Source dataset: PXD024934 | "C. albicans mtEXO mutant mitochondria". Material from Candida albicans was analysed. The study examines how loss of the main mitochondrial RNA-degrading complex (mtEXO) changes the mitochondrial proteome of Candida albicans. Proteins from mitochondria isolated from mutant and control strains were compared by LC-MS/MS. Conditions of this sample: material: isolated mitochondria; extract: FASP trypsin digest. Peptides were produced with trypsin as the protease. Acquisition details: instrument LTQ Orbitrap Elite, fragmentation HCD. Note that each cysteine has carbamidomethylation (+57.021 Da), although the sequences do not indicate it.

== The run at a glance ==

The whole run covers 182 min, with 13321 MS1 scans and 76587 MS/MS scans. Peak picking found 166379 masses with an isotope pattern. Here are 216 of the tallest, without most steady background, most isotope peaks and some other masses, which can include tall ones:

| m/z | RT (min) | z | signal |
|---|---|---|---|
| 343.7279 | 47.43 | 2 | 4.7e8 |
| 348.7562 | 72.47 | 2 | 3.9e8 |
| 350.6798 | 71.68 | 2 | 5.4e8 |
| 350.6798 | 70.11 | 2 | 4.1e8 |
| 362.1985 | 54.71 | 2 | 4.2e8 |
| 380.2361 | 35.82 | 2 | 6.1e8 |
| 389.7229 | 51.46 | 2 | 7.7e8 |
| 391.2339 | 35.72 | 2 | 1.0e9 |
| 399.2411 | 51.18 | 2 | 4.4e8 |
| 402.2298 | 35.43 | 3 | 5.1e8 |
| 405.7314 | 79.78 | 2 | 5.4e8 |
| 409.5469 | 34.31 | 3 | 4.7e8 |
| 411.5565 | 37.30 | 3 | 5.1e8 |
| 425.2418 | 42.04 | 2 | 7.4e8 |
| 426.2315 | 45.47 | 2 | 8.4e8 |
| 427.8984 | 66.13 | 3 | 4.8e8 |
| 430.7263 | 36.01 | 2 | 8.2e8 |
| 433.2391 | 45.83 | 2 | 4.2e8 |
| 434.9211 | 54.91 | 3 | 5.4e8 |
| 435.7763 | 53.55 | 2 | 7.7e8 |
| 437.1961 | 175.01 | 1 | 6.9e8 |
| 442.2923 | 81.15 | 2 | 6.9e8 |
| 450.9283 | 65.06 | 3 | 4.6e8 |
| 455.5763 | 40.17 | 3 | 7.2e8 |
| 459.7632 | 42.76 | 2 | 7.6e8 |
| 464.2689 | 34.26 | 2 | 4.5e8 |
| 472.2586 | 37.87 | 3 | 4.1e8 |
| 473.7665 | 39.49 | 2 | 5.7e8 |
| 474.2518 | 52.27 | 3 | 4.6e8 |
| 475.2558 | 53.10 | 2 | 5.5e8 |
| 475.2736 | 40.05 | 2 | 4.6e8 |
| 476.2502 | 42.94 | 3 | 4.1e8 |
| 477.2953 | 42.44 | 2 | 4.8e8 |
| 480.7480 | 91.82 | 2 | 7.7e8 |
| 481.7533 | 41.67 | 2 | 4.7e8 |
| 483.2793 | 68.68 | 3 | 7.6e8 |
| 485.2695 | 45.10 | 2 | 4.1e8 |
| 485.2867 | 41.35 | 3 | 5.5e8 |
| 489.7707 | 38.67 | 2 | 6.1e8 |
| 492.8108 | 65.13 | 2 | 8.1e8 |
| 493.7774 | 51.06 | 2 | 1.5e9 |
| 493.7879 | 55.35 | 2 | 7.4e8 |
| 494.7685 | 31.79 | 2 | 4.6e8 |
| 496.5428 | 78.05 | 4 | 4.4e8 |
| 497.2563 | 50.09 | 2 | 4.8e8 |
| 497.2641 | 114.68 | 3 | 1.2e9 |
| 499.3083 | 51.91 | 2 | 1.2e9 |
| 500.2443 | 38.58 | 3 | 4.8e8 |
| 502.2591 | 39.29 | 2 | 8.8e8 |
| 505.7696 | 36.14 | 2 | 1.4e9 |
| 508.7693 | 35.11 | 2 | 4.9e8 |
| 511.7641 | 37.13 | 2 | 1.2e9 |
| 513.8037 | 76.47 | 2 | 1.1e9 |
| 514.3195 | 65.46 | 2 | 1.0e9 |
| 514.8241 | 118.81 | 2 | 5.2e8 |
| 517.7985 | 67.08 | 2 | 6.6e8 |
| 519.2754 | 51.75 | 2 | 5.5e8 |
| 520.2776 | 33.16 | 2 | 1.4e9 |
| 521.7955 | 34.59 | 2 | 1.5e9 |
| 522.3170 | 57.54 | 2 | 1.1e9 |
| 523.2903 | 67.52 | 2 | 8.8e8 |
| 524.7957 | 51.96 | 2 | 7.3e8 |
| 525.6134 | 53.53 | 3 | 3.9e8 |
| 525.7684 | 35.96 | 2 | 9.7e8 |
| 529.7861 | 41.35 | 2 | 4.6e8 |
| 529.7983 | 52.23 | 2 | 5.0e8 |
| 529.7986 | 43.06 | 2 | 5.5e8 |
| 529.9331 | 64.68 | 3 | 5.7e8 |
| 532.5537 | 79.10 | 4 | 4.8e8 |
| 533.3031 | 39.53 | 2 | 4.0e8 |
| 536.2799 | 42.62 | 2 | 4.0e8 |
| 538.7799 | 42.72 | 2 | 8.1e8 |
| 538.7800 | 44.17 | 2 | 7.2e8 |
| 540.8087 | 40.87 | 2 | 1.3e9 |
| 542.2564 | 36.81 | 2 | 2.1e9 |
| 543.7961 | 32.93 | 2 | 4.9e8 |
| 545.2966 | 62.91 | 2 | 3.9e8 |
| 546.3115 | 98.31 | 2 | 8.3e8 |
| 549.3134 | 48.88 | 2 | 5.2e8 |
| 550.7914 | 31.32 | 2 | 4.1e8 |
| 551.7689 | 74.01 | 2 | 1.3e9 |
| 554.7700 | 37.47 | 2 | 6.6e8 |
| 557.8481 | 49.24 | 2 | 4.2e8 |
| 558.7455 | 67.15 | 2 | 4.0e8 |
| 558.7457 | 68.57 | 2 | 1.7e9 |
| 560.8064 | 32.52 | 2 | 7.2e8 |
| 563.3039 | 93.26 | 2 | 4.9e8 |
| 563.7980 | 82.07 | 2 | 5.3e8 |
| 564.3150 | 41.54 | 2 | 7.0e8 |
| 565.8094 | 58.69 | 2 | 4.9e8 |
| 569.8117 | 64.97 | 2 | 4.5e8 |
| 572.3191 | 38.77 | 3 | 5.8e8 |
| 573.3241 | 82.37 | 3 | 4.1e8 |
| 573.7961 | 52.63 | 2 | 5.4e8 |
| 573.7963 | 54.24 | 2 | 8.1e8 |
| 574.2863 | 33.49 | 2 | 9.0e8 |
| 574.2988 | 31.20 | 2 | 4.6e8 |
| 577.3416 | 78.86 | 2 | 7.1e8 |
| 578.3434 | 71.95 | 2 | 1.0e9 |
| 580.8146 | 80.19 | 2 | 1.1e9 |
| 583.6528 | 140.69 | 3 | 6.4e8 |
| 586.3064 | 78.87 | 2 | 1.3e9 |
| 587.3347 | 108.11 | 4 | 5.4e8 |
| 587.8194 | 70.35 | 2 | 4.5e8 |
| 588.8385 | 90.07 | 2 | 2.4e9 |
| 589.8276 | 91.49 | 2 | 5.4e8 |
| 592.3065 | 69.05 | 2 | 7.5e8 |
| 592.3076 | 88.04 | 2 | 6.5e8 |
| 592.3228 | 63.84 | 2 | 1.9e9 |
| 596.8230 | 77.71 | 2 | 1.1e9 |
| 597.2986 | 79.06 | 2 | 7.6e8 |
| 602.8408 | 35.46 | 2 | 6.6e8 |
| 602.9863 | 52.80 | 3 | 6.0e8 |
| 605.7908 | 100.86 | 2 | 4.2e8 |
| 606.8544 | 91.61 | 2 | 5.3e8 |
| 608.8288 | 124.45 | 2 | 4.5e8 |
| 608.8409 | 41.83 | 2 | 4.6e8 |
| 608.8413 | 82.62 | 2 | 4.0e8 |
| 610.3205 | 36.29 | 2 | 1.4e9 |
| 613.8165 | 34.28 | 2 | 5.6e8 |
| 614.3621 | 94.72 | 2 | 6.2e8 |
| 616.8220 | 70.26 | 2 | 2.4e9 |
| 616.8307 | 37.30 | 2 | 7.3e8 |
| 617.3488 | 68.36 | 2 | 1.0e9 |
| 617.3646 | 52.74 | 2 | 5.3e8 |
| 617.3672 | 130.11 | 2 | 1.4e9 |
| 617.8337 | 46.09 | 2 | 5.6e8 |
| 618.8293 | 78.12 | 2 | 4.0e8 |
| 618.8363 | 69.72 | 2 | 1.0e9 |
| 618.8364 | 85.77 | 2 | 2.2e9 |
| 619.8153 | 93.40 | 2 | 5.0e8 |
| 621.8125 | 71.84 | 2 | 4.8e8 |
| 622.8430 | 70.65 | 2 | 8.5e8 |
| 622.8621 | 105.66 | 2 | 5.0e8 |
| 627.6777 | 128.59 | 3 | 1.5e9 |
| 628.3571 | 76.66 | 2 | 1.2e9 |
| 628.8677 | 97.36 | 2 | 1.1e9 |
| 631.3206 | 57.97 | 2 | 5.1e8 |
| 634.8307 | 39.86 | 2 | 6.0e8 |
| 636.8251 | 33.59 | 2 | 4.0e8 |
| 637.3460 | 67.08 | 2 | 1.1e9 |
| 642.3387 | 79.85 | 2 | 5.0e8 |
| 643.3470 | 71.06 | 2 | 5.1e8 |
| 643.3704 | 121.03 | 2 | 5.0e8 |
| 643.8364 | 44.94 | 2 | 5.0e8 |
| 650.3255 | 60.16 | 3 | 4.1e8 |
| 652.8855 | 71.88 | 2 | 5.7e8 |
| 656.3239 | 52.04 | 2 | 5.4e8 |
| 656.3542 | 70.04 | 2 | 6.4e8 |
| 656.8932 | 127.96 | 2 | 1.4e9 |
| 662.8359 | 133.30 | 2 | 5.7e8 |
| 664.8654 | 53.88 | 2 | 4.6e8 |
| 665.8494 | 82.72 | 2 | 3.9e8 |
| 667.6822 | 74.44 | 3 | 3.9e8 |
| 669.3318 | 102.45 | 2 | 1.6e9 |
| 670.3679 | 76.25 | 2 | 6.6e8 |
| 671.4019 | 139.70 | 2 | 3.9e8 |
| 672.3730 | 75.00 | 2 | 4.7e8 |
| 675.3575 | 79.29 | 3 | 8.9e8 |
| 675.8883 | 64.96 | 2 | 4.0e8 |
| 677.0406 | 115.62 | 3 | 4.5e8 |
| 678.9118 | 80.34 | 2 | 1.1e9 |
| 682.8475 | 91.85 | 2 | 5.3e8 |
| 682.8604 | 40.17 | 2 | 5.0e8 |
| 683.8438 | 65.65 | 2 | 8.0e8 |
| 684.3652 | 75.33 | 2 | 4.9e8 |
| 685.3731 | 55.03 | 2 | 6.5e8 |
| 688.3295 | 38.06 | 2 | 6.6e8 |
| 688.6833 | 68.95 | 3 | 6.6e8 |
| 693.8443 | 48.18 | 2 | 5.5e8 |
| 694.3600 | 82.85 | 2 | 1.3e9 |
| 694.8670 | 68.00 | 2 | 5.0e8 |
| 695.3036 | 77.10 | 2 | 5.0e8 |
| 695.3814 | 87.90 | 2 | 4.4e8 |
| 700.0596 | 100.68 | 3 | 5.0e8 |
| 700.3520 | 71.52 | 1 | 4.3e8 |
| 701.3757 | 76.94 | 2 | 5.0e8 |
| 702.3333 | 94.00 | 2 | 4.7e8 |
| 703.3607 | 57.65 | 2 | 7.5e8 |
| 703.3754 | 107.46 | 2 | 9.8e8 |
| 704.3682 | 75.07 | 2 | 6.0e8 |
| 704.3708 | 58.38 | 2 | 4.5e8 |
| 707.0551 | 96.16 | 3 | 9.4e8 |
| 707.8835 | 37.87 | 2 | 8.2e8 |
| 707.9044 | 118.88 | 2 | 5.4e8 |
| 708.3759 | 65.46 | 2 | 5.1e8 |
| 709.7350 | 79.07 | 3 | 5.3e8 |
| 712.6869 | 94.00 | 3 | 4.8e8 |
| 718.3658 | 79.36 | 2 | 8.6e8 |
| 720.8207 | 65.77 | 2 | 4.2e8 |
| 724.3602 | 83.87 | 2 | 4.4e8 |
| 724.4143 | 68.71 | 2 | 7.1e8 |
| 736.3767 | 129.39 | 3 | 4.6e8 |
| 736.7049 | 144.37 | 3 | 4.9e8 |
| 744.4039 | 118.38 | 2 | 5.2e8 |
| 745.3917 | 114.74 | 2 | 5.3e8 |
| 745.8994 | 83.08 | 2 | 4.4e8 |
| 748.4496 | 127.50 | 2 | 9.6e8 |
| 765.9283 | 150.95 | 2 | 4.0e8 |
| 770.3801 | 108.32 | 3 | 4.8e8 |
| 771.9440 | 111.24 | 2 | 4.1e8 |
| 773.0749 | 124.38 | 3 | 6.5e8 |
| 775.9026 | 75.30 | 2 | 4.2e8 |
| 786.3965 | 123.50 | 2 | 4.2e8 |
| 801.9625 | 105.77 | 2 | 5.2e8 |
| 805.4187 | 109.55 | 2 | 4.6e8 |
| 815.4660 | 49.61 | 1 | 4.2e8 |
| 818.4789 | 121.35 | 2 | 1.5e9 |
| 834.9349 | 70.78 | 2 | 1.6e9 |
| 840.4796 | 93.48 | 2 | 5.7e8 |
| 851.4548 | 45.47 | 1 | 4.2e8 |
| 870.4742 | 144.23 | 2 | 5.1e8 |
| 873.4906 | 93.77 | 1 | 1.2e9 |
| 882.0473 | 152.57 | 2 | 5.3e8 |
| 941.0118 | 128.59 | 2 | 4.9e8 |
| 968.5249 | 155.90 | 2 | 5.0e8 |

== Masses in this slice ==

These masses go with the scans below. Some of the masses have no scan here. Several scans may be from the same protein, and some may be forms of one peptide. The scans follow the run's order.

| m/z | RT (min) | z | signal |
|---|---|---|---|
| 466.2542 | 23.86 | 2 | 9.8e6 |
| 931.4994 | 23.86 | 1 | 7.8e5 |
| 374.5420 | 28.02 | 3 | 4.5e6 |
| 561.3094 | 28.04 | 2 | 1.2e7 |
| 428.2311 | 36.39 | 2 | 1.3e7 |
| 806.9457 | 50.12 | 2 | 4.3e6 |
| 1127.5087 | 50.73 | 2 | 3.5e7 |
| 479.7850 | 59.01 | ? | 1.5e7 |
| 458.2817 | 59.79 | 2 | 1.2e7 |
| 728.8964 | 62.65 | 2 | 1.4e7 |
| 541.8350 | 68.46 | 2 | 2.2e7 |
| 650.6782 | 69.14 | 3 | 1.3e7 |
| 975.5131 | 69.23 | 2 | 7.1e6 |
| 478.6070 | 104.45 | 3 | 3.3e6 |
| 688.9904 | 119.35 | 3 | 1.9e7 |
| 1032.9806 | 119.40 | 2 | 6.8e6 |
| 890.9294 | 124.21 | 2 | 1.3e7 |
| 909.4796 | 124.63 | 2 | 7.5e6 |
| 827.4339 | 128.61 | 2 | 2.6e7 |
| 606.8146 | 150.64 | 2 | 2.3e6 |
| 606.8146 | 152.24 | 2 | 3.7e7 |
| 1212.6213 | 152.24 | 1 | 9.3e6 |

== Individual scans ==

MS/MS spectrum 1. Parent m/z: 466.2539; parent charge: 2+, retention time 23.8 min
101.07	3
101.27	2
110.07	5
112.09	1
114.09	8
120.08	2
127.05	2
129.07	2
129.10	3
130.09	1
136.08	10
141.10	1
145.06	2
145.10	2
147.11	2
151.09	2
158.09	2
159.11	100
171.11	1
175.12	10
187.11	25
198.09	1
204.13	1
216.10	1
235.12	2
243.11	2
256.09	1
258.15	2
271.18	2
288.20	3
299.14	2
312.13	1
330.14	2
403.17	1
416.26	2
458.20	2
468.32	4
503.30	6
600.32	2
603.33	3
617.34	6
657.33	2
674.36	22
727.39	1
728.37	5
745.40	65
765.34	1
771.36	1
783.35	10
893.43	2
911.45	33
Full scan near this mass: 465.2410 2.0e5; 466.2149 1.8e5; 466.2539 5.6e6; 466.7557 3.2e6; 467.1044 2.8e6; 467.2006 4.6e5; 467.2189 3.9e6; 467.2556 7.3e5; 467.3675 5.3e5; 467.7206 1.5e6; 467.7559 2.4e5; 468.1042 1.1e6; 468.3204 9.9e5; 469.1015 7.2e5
Peaks accounted for: 175.12 (y1); 288.20 (y2); 416.26 (y3); 503.30 (y4); 617.34 (y5); 674.36 (y6); 745.40 (y7); 187.11 (b2); 258.15 (b3); 158.09 (y1-NH3); 271.18 (y2-NH3); 600.32 (y5-NH3); 657.33 (y6-NH3); 727.39 (y7-H2O); 728.37 (y7-NH3); 159.11 (a2); 129.07 (int. AG); 171.11 (int. VA); 198.09 (int. SQ-H2O); 216.10 (int. SQ); 243.11 (int. AGN); 312.13 (int. NSQ-H2O); 330.14 (int. NSQ); 101.07 (imm Q); 112.09 (imm R-NH3)
Candidate sequences:
1. SVAGNSQLR [very high]
From: Delta(24(24(1)))-sterol reductase (ERG4, A0A1D8PJ25)

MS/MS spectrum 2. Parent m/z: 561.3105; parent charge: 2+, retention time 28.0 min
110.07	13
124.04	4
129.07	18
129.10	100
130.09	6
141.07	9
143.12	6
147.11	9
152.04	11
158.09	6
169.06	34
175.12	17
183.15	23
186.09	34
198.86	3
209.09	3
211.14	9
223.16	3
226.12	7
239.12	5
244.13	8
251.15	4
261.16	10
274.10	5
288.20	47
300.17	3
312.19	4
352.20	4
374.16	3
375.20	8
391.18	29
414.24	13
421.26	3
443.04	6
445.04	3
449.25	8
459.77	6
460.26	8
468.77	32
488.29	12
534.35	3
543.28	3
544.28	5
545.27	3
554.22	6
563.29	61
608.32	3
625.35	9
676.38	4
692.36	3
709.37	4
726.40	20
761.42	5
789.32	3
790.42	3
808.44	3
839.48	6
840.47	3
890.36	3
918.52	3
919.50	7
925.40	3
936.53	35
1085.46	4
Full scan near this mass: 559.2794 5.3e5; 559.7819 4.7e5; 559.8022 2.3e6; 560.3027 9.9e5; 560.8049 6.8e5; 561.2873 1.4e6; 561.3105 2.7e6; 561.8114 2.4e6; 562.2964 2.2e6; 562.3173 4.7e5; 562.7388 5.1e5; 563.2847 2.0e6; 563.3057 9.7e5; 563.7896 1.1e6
Peaks accounted for: 147.11 (y1); 261.16 (y2); 375.20 (y3); 488.29 (y4); 625.35 (y5); 726.40 (y6); 839.48 (y7); 936.53 (y8); 468.77 (y8++); 186.09 (b2); 129.10 (y1-H2O); 130.09 (y1-NH3); 244.13 (y2-NH3); 608.32 (y5-NH3); 709.37 (y6-NH3); 918.52 (y8-H2O); 919.50 (y8-NH3); 459.77 (y8-H2O++); 169.06 (b2-NH3); 158.09 (a2); 312.19 (int. PLT); 352.20 (int. LTH); 449.25 (int. PLTH); 676.38 (int. PLTHLN); 110.07 (imm H)
Candidate sequences:
1. GQPLTHLNNK [very high]
From: Delta(24(24(1)))-sterol reductase (ERG4, A0A1D8PJ25)

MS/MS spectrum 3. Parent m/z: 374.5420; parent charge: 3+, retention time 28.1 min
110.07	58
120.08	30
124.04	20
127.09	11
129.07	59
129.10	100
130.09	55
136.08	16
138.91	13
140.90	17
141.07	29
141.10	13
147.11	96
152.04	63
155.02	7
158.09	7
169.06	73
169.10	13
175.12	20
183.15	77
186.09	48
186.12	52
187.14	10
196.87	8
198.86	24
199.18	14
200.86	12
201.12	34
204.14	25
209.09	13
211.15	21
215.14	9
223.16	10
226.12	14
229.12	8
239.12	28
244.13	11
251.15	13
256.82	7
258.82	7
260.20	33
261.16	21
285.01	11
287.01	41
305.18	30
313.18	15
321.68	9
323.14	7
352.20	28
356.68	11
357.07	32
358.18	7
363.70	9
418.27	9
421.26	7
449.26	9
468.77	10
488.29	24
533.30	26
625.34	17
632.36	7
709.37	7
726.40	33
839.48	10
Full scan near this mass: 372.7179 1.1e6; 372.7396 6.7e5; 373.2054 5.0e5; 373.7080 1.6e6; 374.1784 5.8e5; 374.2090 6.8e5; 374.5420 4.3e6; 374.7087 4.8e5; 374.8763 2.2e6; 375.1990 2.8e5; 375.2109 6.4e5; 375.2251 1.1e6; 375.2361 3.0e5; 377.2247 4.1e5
Same neutral mass as scan 2, in a different charge state and at about the same time. Recurring here: that scan's b2, y1, y2, y4, y5, y6, y7 and y8++.
Peaks accounted for: 147.11 (y1); 261.16 (y2); 488.29 (y4); 625.34 (y5); 313.18 (y5++); 726.40 (y6); 363.70 (y6++); 839.48 (y7); 468.77 (y8++); 186.09 (b2); 129.10 (y1-H2O); 130.09 (y1-NH3); 244.13 (y2-NH3); 358.18 (y3-NH3); 709.37 (y6-NH3); 169.06 (b2-NH3); 158.09 (a2); 352.20 (int. LTH); 449.26 (int. PLTH); 110.07 (imm H)
Candidate sequences:
1. GQPLTHLNNK [very high]
From: Delta(24(24(1)))-sterol reductase (ERG4, A0A1D8PJ25)

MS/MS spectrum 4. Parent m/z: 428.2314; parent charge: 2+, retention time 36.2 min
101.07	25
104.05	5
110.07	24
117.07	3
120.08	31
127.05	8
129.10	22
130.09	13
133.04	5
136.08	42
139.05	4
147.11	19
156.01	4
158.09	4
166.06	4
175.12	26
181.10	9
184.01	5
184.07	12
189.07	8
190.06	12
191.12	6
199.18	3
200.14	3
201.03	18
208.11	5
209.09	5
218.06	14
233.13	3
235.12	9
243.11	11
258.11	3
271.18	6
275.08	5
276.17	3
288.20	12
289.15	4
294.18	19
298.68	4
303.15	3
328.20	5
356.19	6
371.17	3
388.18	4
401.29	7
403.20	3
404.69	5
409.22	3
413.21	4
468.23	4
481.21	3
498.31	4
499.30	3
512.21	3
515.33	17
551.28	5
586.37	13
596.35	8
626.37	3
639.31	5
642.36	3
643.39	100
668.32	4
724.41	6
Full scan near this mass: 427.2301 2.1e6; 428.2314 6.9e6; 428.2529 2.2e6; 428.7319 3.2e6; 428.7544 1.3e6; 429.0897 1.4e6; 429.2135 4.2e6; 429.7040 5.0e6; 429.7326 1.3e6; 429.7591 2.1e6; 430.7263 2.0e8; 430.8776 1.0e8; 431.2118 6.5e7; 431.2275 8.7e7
Peaks accounted for: 175.12 (y1); 499.30 (y4); 596.35 (y5); 298.68 (y5++); 724.41 (y7); 189.07 (b2); 158.09 (y1-NH3); 104.05 (imm M)
Candidate sequences:
1. MGAPLNPR [moderate]
From: Delta(24(24(1)))-sterol reductase (ERG4, A0A1D8PJ25), if the peptide is right

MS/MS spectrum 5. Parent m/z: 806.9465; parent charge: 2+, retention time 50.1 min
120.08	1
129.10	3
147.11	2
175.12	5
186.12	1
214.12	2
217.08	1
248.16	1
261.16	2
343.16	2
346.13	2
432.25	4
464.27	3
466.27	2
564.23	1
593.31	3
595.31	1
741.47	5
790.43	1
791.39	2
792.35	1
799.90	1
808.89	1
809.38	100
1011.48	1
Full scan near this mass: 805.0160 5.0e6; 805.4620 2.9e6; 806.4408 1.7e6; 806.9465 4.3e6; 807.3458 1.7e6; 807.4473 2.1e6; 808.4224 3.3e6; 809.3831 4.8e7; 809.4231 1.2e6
Peaks accounted for: 147.11 (y1); 261.16 (y2); 129.10 (y1-H2O)
Candidate sequences:
1. RISGQDLQNAGLVNK [low]
From: 3,2-trans-enoyl-CoA isomerase (CAALFM_CR08670CA, Q5A320), if the peptide is right

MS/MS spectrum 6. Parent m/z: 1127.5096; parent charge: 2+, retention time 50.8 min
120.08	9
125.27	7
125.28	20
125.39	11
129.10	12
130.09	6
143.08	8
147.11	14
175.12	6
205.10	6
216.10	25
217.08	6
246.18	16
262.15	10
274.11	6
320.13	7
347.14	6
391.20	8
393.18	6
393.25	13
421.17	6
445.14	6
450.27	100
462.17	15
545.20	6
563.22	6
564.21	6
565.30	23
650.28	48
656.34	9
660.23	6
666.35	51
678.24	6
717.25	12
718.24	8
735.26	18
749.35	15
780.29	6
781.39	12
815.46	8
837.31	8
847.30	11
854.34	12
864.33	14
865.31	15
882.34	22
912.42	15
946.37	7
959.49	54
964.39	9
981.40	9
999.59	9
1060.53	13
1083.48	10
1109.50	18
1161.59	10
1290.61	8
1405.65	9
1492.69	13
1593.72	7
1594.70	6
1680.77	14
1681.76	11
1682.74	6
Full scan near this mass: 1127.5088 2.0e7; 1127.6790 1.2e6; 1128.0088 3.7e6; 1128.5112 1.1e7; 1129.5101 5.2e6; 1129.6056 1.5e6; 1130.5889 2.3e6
Peaks accounted for: 175.12 (y1); 262.15 (y2); 391.20 (y3); 650.28 (y6); 749.35 (y7); 959.49 (y9); 1060.53 (y10); 1161.59 (y11); 1290.61 (y12); 1405.65 (y13); 1492.69 (y14); 1593.72 (y15); 1680.77 (y16); 143.08 (b2); 964.39 (b10); 1083.48 (y21-NH3++); 946.37 (b10-H2O); 274.11 (int. ASD)
Candidate sequences:
1. AASDTQSTSDETTPLVGSDESR [very high]
From: Delta(24(24(1)))-sterol reductase (ERG4, A0A1D8PJ25)

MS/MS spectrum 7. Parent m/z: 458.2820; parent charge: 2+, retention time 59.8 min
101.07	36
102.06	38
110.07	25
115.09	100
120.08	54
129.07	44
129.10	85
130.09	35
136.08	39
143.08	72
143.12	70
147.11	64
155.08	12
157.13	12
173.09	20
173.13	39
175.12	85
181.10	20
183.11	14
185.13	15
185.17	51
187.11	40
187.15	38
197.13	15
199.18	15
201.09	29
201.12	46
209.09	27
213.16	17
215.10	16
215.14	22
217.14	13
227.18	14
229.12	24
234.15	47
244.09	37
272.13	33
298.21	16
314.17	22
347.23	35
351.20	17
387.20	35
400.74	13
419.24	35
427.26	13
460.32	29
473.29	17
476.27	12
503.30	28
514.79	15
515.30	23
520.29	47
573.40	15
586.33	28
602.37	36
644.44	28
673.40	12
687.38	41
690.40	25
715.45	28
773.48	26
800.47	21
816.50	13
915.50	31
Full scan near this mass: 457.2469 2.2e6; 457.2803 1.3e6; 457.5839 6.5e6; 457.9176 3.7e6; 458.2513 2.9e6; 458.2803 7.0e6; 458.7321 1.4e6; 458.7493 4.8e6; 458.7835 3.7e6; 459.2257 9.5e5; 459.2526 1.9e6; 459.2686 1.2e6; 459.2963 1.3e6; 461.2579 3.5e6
Peaks accounted for: 147.11 (y1); 234.15 (y2); 347.23 (y3); 460.32 (y4); 573.40 (y5); 644.44 (y6); 773.48 (y7); 143.08 (b2); 272.13 (b3); 129.10 (y1-H2O); 130.09 (y1-NH3); 115.09 (a2); 298.21 (int. ALL); 314.17 (int. EAL); 427.26 (int. EALL); 102.06 (imm E)
Candidate sequences:
1. AAEALLLSK [very high]
From: 3,2-trans-enoyl-CoA isomerase (CAALFM_CR08670CA, Q5A320)
Likely interfering peptide: AGDVLDLTAKPDR, 3+, precursor 457.58. Ions: 129.07 (b2); 175.12 (y1); 244.09 (b3); 387.20 (y3); 515.30 (y4); 586.33 (y5); 687.38 (y6); 800.47 (y7); 915.50 (y8)

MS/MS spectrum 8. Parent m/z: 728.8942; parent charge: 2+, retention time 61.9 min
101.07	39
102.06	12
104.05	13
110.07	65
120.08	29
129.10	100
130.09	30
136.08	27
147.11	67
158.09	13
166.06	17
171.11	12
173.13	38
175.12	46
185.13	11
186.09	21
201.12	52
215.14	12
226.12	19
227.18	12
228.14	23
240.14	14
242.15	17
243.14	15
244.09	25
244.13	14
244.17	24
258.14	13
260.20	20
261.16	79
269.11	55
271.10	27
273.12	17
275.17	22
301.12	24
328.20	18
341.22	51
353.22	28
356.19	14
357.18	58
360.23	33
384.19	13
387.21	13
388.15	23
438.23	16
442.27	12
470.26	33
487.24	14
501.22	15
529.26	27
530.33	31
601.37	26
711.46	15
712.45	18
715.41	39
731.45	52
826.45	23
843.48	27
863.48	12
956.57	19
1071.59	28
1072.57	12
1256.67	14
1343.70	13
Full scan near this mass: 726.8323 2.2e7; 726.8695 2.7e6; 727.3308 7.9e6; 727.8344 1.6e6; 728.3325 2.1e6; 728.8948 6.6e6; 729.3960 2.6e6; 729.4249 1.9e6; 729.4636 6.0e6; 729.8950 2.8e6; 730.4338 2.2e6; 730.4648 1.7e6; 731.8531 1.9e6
Peaks accounted for: 147.11 (y1); 261.16 (y2); 360.23 (y3); 530.33 (y5); 601.37 (y6); 715.41 (y7); 843.48 (y8); 956.57 (y9); 1071.59 (y10); 1256.67 (y12); 1343.70 (y13); 201.12 (b2); 258.14 (b3); 129.10 (y1-H2O); 130.09 (y1-NH3); 244.13 (y2-NH3); 826.45 (y8-NH3); 240.14 (b3-H2O); 173.13 (a2); 242.15 (int. AGL); 273.12 (int. SGQ); 301.12 (int. GQD); 341.22 (int. AGLV); 356.19 (int. LQN); 357.18 (int. QDL); 388.15 (int. SGQD); 101.07 (imm Q)
Candidate sequences:
1. ISGQDLQNAGLVNK [very high]
From: 3,2-trans-enoyl-CoA isomerase (CAALFM_CR08670CA, Q5A320)

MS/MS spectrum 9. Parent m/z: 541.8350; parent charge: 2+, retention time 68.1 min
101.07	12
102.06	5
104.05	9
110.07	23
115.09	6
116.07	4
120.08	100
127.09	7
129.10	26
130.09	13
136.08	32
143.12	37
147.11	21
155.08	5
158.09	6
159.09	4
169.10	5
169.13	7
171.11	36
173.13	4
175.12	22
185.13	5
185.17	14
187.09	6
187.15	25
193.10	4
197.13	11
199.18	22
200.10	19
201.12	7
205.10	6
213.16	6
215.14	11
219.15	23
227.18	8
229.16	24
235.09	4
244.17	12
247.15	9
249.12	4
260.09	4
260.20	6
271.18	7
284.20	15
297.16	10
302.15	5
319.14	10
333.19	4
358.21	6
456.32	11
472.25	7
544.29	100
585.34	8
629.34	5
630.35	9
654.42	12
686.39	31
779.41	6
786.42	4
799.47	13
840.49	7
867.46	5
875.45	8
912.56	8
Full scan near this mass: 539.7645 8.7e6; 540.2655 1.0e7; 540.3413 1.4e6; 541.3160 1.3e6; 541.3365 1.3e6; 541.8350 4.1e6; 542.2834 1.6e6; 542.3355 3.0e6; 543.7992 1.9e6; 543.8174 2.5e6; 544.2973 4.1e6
Peaks accounted for: 147.11 (y1); 244.17 (y2); 358.21 (y3); 472.25 (y4); 585.34 (y5); 686.39 (y6); 799.47 (y7); 912.56 (y8); 171.11 (b2); 284.20 (b3); 129.10 (y1-H2O); 130.09 (y1-NH3); 143.12 (a2)
Candidate sequences:
1. AVLITLNNPK [very high]
From: 3,2-trans-enoyl-CoA isomerase (CAALFM_CR08670CA, Q5A320)

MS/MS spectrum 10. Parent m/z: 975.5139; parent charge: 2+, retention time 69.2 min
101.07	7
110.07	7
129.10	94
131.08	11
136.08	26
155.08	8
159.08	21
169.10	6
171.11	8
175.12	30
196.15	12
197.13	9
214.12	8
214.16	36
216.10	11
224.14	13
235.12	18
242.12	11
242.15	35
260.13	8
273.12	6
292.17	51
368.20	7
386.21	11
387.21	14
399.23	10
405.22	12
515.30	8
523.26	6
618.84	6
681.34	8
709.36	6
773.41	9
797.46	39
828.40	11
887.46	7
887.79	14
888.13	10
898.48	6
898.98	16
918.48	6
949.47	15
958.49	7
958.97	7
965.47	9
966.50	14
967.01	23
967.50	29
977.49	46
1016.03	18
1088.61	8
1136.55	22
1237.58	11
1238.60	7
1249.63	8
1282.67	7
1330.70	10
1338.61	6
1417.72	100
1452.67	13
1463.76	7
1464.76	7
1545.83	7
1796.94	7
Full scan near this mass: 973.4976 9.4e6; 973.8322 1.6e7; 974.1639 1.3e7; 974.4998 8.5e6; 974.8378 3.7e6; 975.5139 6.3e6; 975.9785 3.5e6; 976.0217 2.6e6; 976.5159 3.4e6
Peaks accounted for: 175.12 (y1); 1136.55 (y10); 1249.63 (y11); 1417.72 (y13); 709.36 (y13++); 773.41 (y14++); 242.15 (b2); 405.22 (b3); 224.14 (b2-H2O); 387.21 (b3-H2O); 515.30 (b4-H2O); 797.46 (b7-NH3); 101.07 (a1); 214.16 (a2); 966.50 (prec-H2O++); 967.01 (prec-NH3++); 136.08 (imm Y)
Candidate sequences:
1. QIYKPAISMVNSQEVSR [high]
From: 3,2-trans-enoyl-CoA isomerase (CAALFM_CR08670CA, Q5A320)

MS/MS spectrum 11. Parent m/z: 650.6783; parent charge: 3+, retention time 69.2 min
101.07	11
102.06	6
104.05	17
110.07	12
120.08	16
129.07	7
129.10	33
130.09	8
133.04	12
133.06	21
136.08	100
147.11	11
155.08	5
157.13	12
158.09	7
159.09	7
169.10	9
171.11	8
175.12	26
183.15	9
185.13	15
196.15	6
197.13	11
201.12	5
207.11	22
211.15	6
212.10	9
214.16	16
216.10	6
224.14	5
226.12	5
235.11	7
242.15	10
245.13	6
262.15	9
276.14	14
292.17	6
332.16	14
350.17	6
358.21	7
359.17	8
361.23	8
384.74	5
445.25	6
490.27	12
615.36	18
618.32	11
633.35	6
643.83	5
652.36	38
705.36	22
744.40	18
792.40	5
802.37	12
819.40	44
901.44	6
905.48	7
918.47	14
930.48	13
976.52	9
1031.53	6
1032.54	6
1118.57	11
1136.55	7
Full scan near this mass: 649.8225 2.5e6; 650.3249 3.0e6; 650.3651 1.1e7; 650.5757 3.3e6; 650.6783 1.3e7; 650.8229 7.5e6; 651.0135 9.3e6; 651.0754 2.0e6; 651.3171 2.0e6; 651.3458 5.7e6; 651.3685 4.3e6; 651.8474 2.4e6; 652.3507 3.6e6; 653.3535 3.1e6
Same neutral mass as scan 10, at another charge and at about the same time. The peaks in common include that scan's b2, y1 and y10.
Peaks accounted for: 175.12 (y1); 262.15 (y2); 361.23 (y3); 490.27 (y4); 618.32 (y5); 705.36 (y6); 819.40 (y7); 918.47 (y8); 1136.55 (y10); 242.15 (b2); 158.09 (y1-NH3); 245.13 (y2-NH3); 802.37 (y7-NH3); 901.44 (y8-NH3); 224.14 (b2-H2O); 101.07 (a1); 214.16 (a2); 157.13 (int. AI-CO); 169.10 (int. PA); 185.13 (int. AI); 201.12 (int. IS); 216.10 (int. SQ); 292.17 (int. YK); 102.06 (imm E); 104.05 (imm M); 136.08 (imm Y)
Candidate sequences:
1. QIYKPAISMVNSQEVSR [very high]
From: 3,2-trans-enoyl-CoA isomerase (CAALFM_CR08670CA, Q5A320)

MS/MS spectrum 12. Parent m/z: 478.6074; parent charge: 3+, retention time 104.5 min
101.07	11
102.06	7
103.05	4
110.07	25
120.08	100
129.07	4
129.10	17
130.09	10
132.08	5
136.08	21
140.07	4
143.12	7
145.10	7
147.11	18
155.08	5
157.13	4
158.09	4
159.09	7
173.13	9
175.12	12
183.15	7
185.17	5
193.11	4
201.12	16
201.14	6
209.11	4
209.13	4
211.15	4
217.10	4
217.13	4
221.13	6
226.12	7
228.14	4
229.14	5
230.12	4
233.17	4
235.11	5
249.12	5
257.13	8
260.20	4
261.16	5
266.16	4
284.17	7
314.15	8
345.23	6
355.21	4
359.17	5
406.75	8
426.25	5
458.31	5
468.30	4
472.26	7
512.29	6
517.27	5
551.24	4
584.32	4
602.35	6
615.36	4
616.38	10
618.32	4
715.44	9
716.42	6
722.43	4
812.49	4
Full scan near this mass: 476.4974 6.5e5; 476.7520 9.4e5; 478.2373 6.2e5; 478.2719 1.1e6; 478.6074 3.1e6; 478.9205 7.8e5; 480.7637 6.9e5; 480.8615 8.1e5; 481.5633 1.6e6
Peaks accounted for: 147.11 (y1); 284.17 (y2); 355.21 (y3); 468.30 (y4); 615.36 (y5); 716.42 (y6); 602.35 (y10++); 230.12 (b2); 129.10 (y1-H2O); 130.09 (y1-NH3); 266.16 (y2-H2O); 359.17 (b3-H2O); 472.26 (b4-H2O); 101.07 (a1); 209.11 (int. AH); 221.13 (int. TF-CO); 228.14 (int. VQ); 233.17 (int. FL-CO); 249.12 (int. TF); 261.16 (int. FL); 110.07 (imm H); 120.08 (imm F)
Candidate sequences:
1. QTFLVQTFLAHK picked at isotope +1 [very high]
From: 3,2-trans-enoyl-CoA isomerase (CAALFM_CR08670CA, Q5A320)

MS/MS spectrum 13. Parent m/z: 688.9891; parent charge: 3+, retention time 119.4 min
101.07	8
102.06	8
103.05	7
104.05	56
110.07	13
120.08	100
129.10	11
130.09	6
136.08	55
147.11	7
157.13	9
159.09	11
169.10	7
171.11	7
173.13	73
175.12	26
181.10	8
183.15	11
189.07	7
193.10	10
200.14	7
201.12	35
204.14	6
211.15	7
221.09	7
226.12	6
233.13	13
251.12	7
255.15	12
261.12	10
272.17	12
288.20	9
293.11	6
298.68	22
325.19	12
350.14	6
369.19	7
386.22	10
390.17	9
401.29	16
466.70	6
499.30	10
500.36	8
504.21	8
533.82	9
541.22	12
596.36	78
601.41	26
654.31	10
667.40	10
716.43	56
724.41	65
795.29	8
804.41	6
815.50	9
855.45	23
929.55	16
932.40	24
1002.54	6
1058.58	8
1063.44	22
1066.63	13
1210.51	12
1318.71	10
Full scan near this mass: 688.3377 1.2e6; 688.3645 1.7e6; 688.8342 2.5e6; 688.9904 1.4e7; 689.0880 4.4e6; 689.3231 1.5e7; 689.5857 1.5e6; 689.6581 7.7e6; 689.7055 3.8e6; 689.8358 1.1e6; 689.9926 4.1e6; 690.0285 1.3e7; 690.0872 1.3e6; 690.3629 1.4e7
Peaks accounted for: 175.12 (y1); 272.17 (y2); 386.22 (y3); 499.30 (y4); 596.36 (y5); 298.68 (y5++); 667.40 (y6); 724.41 (y7); 855.45 (y8); 541.22 (b5); 654.31 (b6); 932.40 (b8); 466.70 (b8++); 1063.44 (b9); 1210.51 (b10); 255.15 (y2-NH3); 369.19 (y3-NH3); 169.10 (int. AP); 183.15 (int. PL-CO); 189.07 (int. MG); 211.15 (int. PL); 226.12 (int. GAP); 325.19 (int. PLN); 104.05 (imm M); 110.07 (imm H); 120.08 (imm F); 136.08 (imm Y)
Candidate sequences:
1. MTGNHIYDMFMGAPLNPR [very high]
From: Delta(24(24(1)))-sterol reductase (ERG4, A0A1D8PJ25)

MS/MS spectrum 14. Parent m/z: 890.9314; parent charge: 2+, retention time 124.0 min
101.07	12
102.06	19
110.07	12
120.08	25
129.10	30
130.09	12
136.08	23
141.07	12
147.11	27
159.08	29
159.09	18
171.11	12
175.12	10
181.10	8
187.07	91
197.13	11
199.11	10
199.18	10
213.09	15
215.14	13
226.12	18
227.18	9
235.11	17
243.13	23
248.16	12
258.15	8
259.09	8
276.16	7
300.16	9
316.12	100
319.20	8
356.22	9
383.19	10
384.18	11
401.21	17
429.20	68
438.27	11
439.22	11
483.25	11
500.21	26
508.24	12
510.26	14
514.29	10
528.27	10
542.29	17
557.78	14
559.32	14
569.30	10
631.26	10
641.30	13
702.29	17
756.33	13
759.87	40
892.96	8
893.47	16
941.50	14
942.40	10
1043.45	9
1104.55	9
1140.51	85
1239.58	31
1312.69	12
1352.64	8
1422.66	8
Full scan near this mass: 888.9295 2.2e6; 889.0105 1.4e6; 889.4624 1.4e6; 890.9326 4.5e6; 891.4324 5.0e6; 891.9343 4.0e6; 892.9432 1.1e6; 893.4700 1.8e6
Peaks accounted for: 147.11 (y1); 276.16 (y2); 439.22 (y3); 510.26 (y4); 641.30 (y5); 756.33 (y6); 1043.45 (y8); 1140.51 (y9); 1239.58 (y10); 187.07 (b2); 316.12 (b3); 429.20 (b4); 542.29 (b5); 129.10 (y1-H2O); 130.09 (y1-NH3); 258.15 (y2-H2O); 159.08 (a2); 401.21 (a4); 514.29 (a5); 171.11 (int. PT-CO); 181.10 (int. PT-H2O); 197.13 (int. VP); 199.11 (int. PT); 199.18 (int. LI-CO); 215.14 (int. EL-CO); 227.18 (int. LI); 235.11 (int. AY); 243.13 (int. EL); 259.09 (int. EE); 356.22 (int. ELI); 500.21 (int. PTWD); 631.26 (int. PTWDM); 702.29 (int. PTWDMA); 102.06 (imm E); 136.08 (imm Y); 159.09 (imm W)
Candidate sequences:
1. GEELIVPTWDMAYEK [very high]
From: Delta(24(24(1)))-sterol reductase (ERG4, A0A1D8PJ25)

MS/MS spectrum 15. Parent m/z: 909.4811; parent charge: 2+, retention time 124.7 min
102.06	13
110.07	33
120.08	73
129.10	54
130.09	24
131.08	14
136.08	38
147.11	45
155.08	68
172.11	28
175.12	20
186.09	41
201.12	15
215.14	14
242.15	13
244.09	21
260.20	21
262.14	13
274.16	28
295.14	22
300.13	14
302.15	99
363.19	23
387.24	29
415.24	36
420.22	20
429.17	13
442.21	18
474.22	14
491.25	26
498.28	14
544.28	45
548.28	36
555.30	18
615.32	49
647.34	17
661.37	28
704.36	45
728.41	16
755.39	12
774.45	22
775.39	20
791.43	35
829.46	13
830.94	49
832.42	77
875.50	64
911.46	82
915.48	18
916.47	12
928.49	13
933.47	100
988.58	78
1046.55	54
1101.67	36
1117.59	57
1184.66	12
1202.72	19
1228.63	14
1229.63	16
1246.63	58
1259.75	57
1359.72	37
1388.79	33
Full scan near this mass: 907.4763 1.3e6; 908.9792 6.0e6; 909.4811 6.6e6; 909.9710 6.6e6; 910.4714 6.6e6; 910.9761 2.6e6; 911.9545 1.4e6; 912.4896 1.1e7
Peaks accounted for: 175.12 (y1); 420.22 (y4); 548.28 (y5); 661.37 (y6); 774.45 (y7); 875.50 (y8); 988.58 (y9); 1101.67 (y10); 1202.72 (y11); 1259.75 (y12); 1388.79 (y13); 186.09 (b2); 300.13 (b3); 429.17 (b4); 102.06 (imm E)
Candidate sequences:
1. ANNEEGTIITLIQSTGR picked at isotope +1 [very high]
From: 3,2-trans-enoyl-CoA isomerase (CAALFM_CR08670CA, Q5A320)

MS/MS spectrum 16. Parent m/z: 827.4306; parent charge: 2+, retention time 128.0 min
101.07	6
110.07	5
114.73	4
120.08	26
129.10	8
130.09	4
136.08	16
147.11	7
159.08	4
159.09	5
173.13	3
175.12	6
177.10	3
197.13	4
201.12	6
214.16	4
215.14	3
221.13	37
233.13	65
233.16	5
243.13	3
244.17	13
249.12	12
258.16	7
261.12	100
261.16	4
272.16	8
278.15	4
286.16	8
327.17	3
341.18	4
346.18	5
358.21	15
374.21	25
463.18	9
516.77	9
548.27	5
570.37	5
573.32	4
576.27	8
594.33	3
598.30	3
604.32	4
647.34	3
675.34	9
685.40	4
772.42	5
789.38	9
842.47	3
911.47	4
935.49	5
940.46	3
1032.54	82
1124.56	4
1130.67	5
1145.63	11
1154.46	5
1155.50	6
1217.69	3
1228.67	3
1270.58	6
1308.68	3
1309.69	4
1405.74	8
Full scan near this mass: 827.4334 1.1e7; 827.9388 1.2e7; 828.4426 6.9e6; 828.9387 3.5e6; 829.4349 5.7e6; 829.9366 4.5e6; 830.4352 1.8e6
Peaks accounted for: 147.11 (y1); 244.17 (y2); 358.21 (y3); 570.37 (y5); 685.40 (y6); 772.42 (y7); 935.49 (y8); 1032.54 (y9); 516.77 (y9++); 1145.63 (y10); 573.32 (y10++); 1308.68 (y11); 1405.74 (y12); 249.12 (b2); 346.18 (b3); 129.10 (y1-H2O); 130.09 (y1-NH3); 341.18 (y3-NH3); 604.32 (b5-H2O); 221.13 (a2); 233.13 (int. PY-CO); 261.12 (int. PY); 374.21 (int. PYL); 463.18 (int. PYSD); 576.27 (int. PYSDL); 675.34 (int. PYSDLV); 120.08 (imm F); 136.08 (imm Y); 1309.69 (y11 isotope)
Candidate sequences:
1. TFPYLPYSDLVNPK [very high]
From: Delta(24(24(1)))-sterol reductase (ERG4, A0A1D8PJ25)

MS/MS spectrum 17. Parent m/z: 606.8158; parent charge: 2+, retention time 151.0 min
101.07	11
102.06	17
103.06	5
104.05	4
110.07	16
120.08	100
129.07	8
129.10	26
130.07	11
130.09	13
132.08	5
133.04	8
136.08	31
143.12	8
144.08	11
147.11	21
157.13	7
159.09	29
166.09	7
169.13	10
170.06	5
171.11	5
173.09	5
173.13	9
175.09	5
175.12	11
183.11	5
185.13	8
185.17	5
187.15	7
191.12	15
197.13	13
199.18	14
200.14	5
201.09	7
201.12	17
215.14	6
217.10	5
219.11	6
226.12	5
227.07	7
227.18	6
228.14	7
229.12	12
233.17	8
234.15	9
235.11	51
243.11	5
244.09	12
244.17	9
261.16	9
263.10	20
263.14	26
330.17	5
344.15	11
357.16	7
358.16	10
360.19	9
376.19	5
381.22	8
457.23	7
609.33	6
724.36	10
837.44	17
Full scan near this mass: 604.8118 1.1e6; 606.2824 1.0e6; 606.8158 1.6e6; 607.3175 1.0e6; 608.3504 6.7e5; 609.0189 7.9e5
Peaks accounted for: 147.11 (y1); 234.15 (y2); 381.22 (y3); 609.33 (y5); 724.36 (y6); 837.44 (y7); 263.10 (b2); 376.19 (b3); 129.10 (y1-H2O); 130.09 (y1-NH3); 235.11 (a2); 344.15 (int. IDD); 457.23 (int. IIDD); 120.08 (imm F)
Candidate sequences:
1. DFIIDDLFSK [very high]
From: Delta(24(24(1)))-sterol reductase (ERG4, A0A1D8PJ25)

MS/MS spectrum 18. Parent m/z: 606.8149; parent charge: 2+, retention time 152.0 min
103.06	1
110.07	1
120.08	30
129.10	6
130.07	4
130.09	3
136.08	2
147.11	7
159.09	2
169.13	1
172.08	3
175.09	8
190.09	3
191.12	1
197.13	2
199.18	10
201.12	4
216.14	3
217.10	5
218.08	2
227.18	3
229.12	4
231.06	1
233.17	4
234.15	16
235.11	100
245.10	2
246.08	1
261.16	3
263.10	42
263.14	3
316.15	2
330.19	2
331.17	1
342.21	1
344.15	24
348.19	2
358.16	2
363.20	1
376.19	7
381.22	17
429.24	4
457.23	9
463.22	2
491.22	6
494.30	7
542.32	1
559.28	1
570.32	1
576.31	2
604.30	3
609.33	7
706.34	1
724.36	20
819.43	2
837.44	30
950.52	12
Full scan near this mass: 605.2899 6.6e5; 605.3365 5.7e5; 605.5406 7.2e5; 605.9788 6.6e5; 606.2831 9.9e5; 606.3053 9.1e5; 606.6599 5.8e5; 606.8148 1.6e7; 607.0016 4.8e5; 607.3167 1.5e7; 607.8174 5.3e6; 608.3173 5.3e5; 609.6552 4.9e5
The same precursor as scan 17. Recurring here: that scan's b2, b3, y1, y2, y3, y5, y6 and y7.
Peaks accounted for: 147.11 (y1); 234.15 (y2); 381.22 (y3); 494.30 (y4); 609.33 (y5); 724.36 (y6); 837.44 (y7); 950.52 (y8); 263.10 (b2); 376.19 (b3); 604.30 (b5); 129.10 (y1-H2O); 130.09 (y1-NH3); 216.14 (y2-H2O); 363.20 (y3-H2O); 706.34 (y6-H2O); 819.43 (y7-H2O); 245.10 (b2-H2O); 235.11 (a2); 348.19 (a3); 576.31 (a5); 199.18 (int. II-CO); 201.12 (int. ID-CO); 227.18 (int. II); 229.12 (int. ID); 231.06 (int. DD); 233.17 (int. FI-CO); 261.16 (int. FI); 342.21 (int. IID); 344.15 (int. IDD); 457.23 (int. IIDD); 463.22 (int. DLFS); 491.22 (int. DDLF); 120.08 (imm F)
Candidate sequences:
1. DFIIDDLFSK [very high]
From: Delta(24(24(1)))-sterol reductase (ERG4, A0A1D8PJ25)

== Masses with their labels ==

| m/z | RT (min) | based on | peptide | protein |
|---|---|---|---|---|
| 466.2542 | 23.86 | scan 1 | SVAGNSQLR | ERG4 |
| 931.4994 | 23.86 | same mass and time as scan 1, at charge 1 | SVAGNSQLR | ERG4 |
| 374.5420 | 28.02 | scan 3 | GQPLTHLNNK | ERG4 |
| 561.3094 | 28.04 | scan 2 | GQPLTHLNNK | ERG4 |
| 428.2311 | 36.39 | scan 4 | MGAPLNPR (uncertain) | ERG4, if the peptide is right |
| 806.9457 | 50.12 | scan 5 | RISGQDLQNAGLVNK (uncertain) | 3,2-trans-enoyl-CoA isomerase (Q5A320), if the peptide is right |
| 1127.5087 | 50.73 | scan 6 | AASDTQSTSDETTPLVGSDESR | ERG4 |
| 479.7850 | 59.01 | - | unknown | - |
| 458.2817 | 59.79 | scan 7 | AAEALLLSK | 3,2-trans-enoyl-CoA isomerase (Q5A320) |
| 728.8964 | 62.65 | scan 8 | ISGQDLQNAGLVNK | 3,2-trans-enoyl-CoA isomerase (Q5A320) |
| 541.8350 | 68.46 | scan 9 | AVLITLNNPK | 3,2-trans-enoyl-CoA isomerase (Q5A320) |
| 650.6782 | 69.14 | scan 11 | QIYKPAISMVNSQEVSR | 3,2-trans-enoyl-CoA isomerase (Q5A320) |
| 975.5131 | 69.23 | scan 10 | QIYKPAISMVNSQEVSR | 3,2-trans-enoyl-CoA isomerase (Q5A320) |
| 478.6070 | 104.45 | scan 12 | QTFLVQTFLAHK picked at isotope +1 | 3,2-trans-enoyl-CoA isomerase (Q5A320) |
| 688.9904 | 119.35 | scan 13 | MTGNHIYDMFMGAPLNPR | ERG4 |
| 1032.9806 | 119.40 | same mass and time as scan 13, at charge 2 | MTGNHIYDMFMGAPLNPR | ERG4 |
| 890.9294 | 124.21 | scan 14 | GEELIVPTWDMAYEK | ERG4 |
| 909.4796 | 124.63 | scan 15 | ANNEEGTIITLIQSTGR picked at isotope +1 | 3,2-trans-enoyl-CoA isomerase (Q5A320) |
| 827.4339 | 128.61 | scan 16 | TFPYLPYSDLVNPK | ERG4 |
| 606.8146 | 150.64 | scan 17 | DFIIDDLFSK | ERG4 |
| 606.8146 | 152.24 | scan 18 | DFIIDDLFSK | ERG4 |
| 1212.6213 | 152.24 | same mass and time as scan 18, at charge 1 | DFIIDDLFSK | ERG4 |

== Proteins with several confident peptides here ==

- Scans 1, 2, 3, 6, 13, 14, 16, 17 and 18: 7 peptides of Delta(24(24(1)))-sterol reductase (ERG4, A0A1D8PJ25). These scans cover residues 2-23, 76-85, 121-130, 199-216, 275-289, 355-363 and 365-378 of its 469 residues. Scan 4 may belong here too.
- Scans 7, 8, 9, 10, 11, 12 and 15: 6 peptides of 3,2-trans-enoyl-CoA isomerase (CAALFM_CR08670CA, Q5A320). These scans cover residues 13-22, 42-58, 87-98, 161-169, 171-184 and 225-241 of its 267 residues. Scan 5 may belong here too.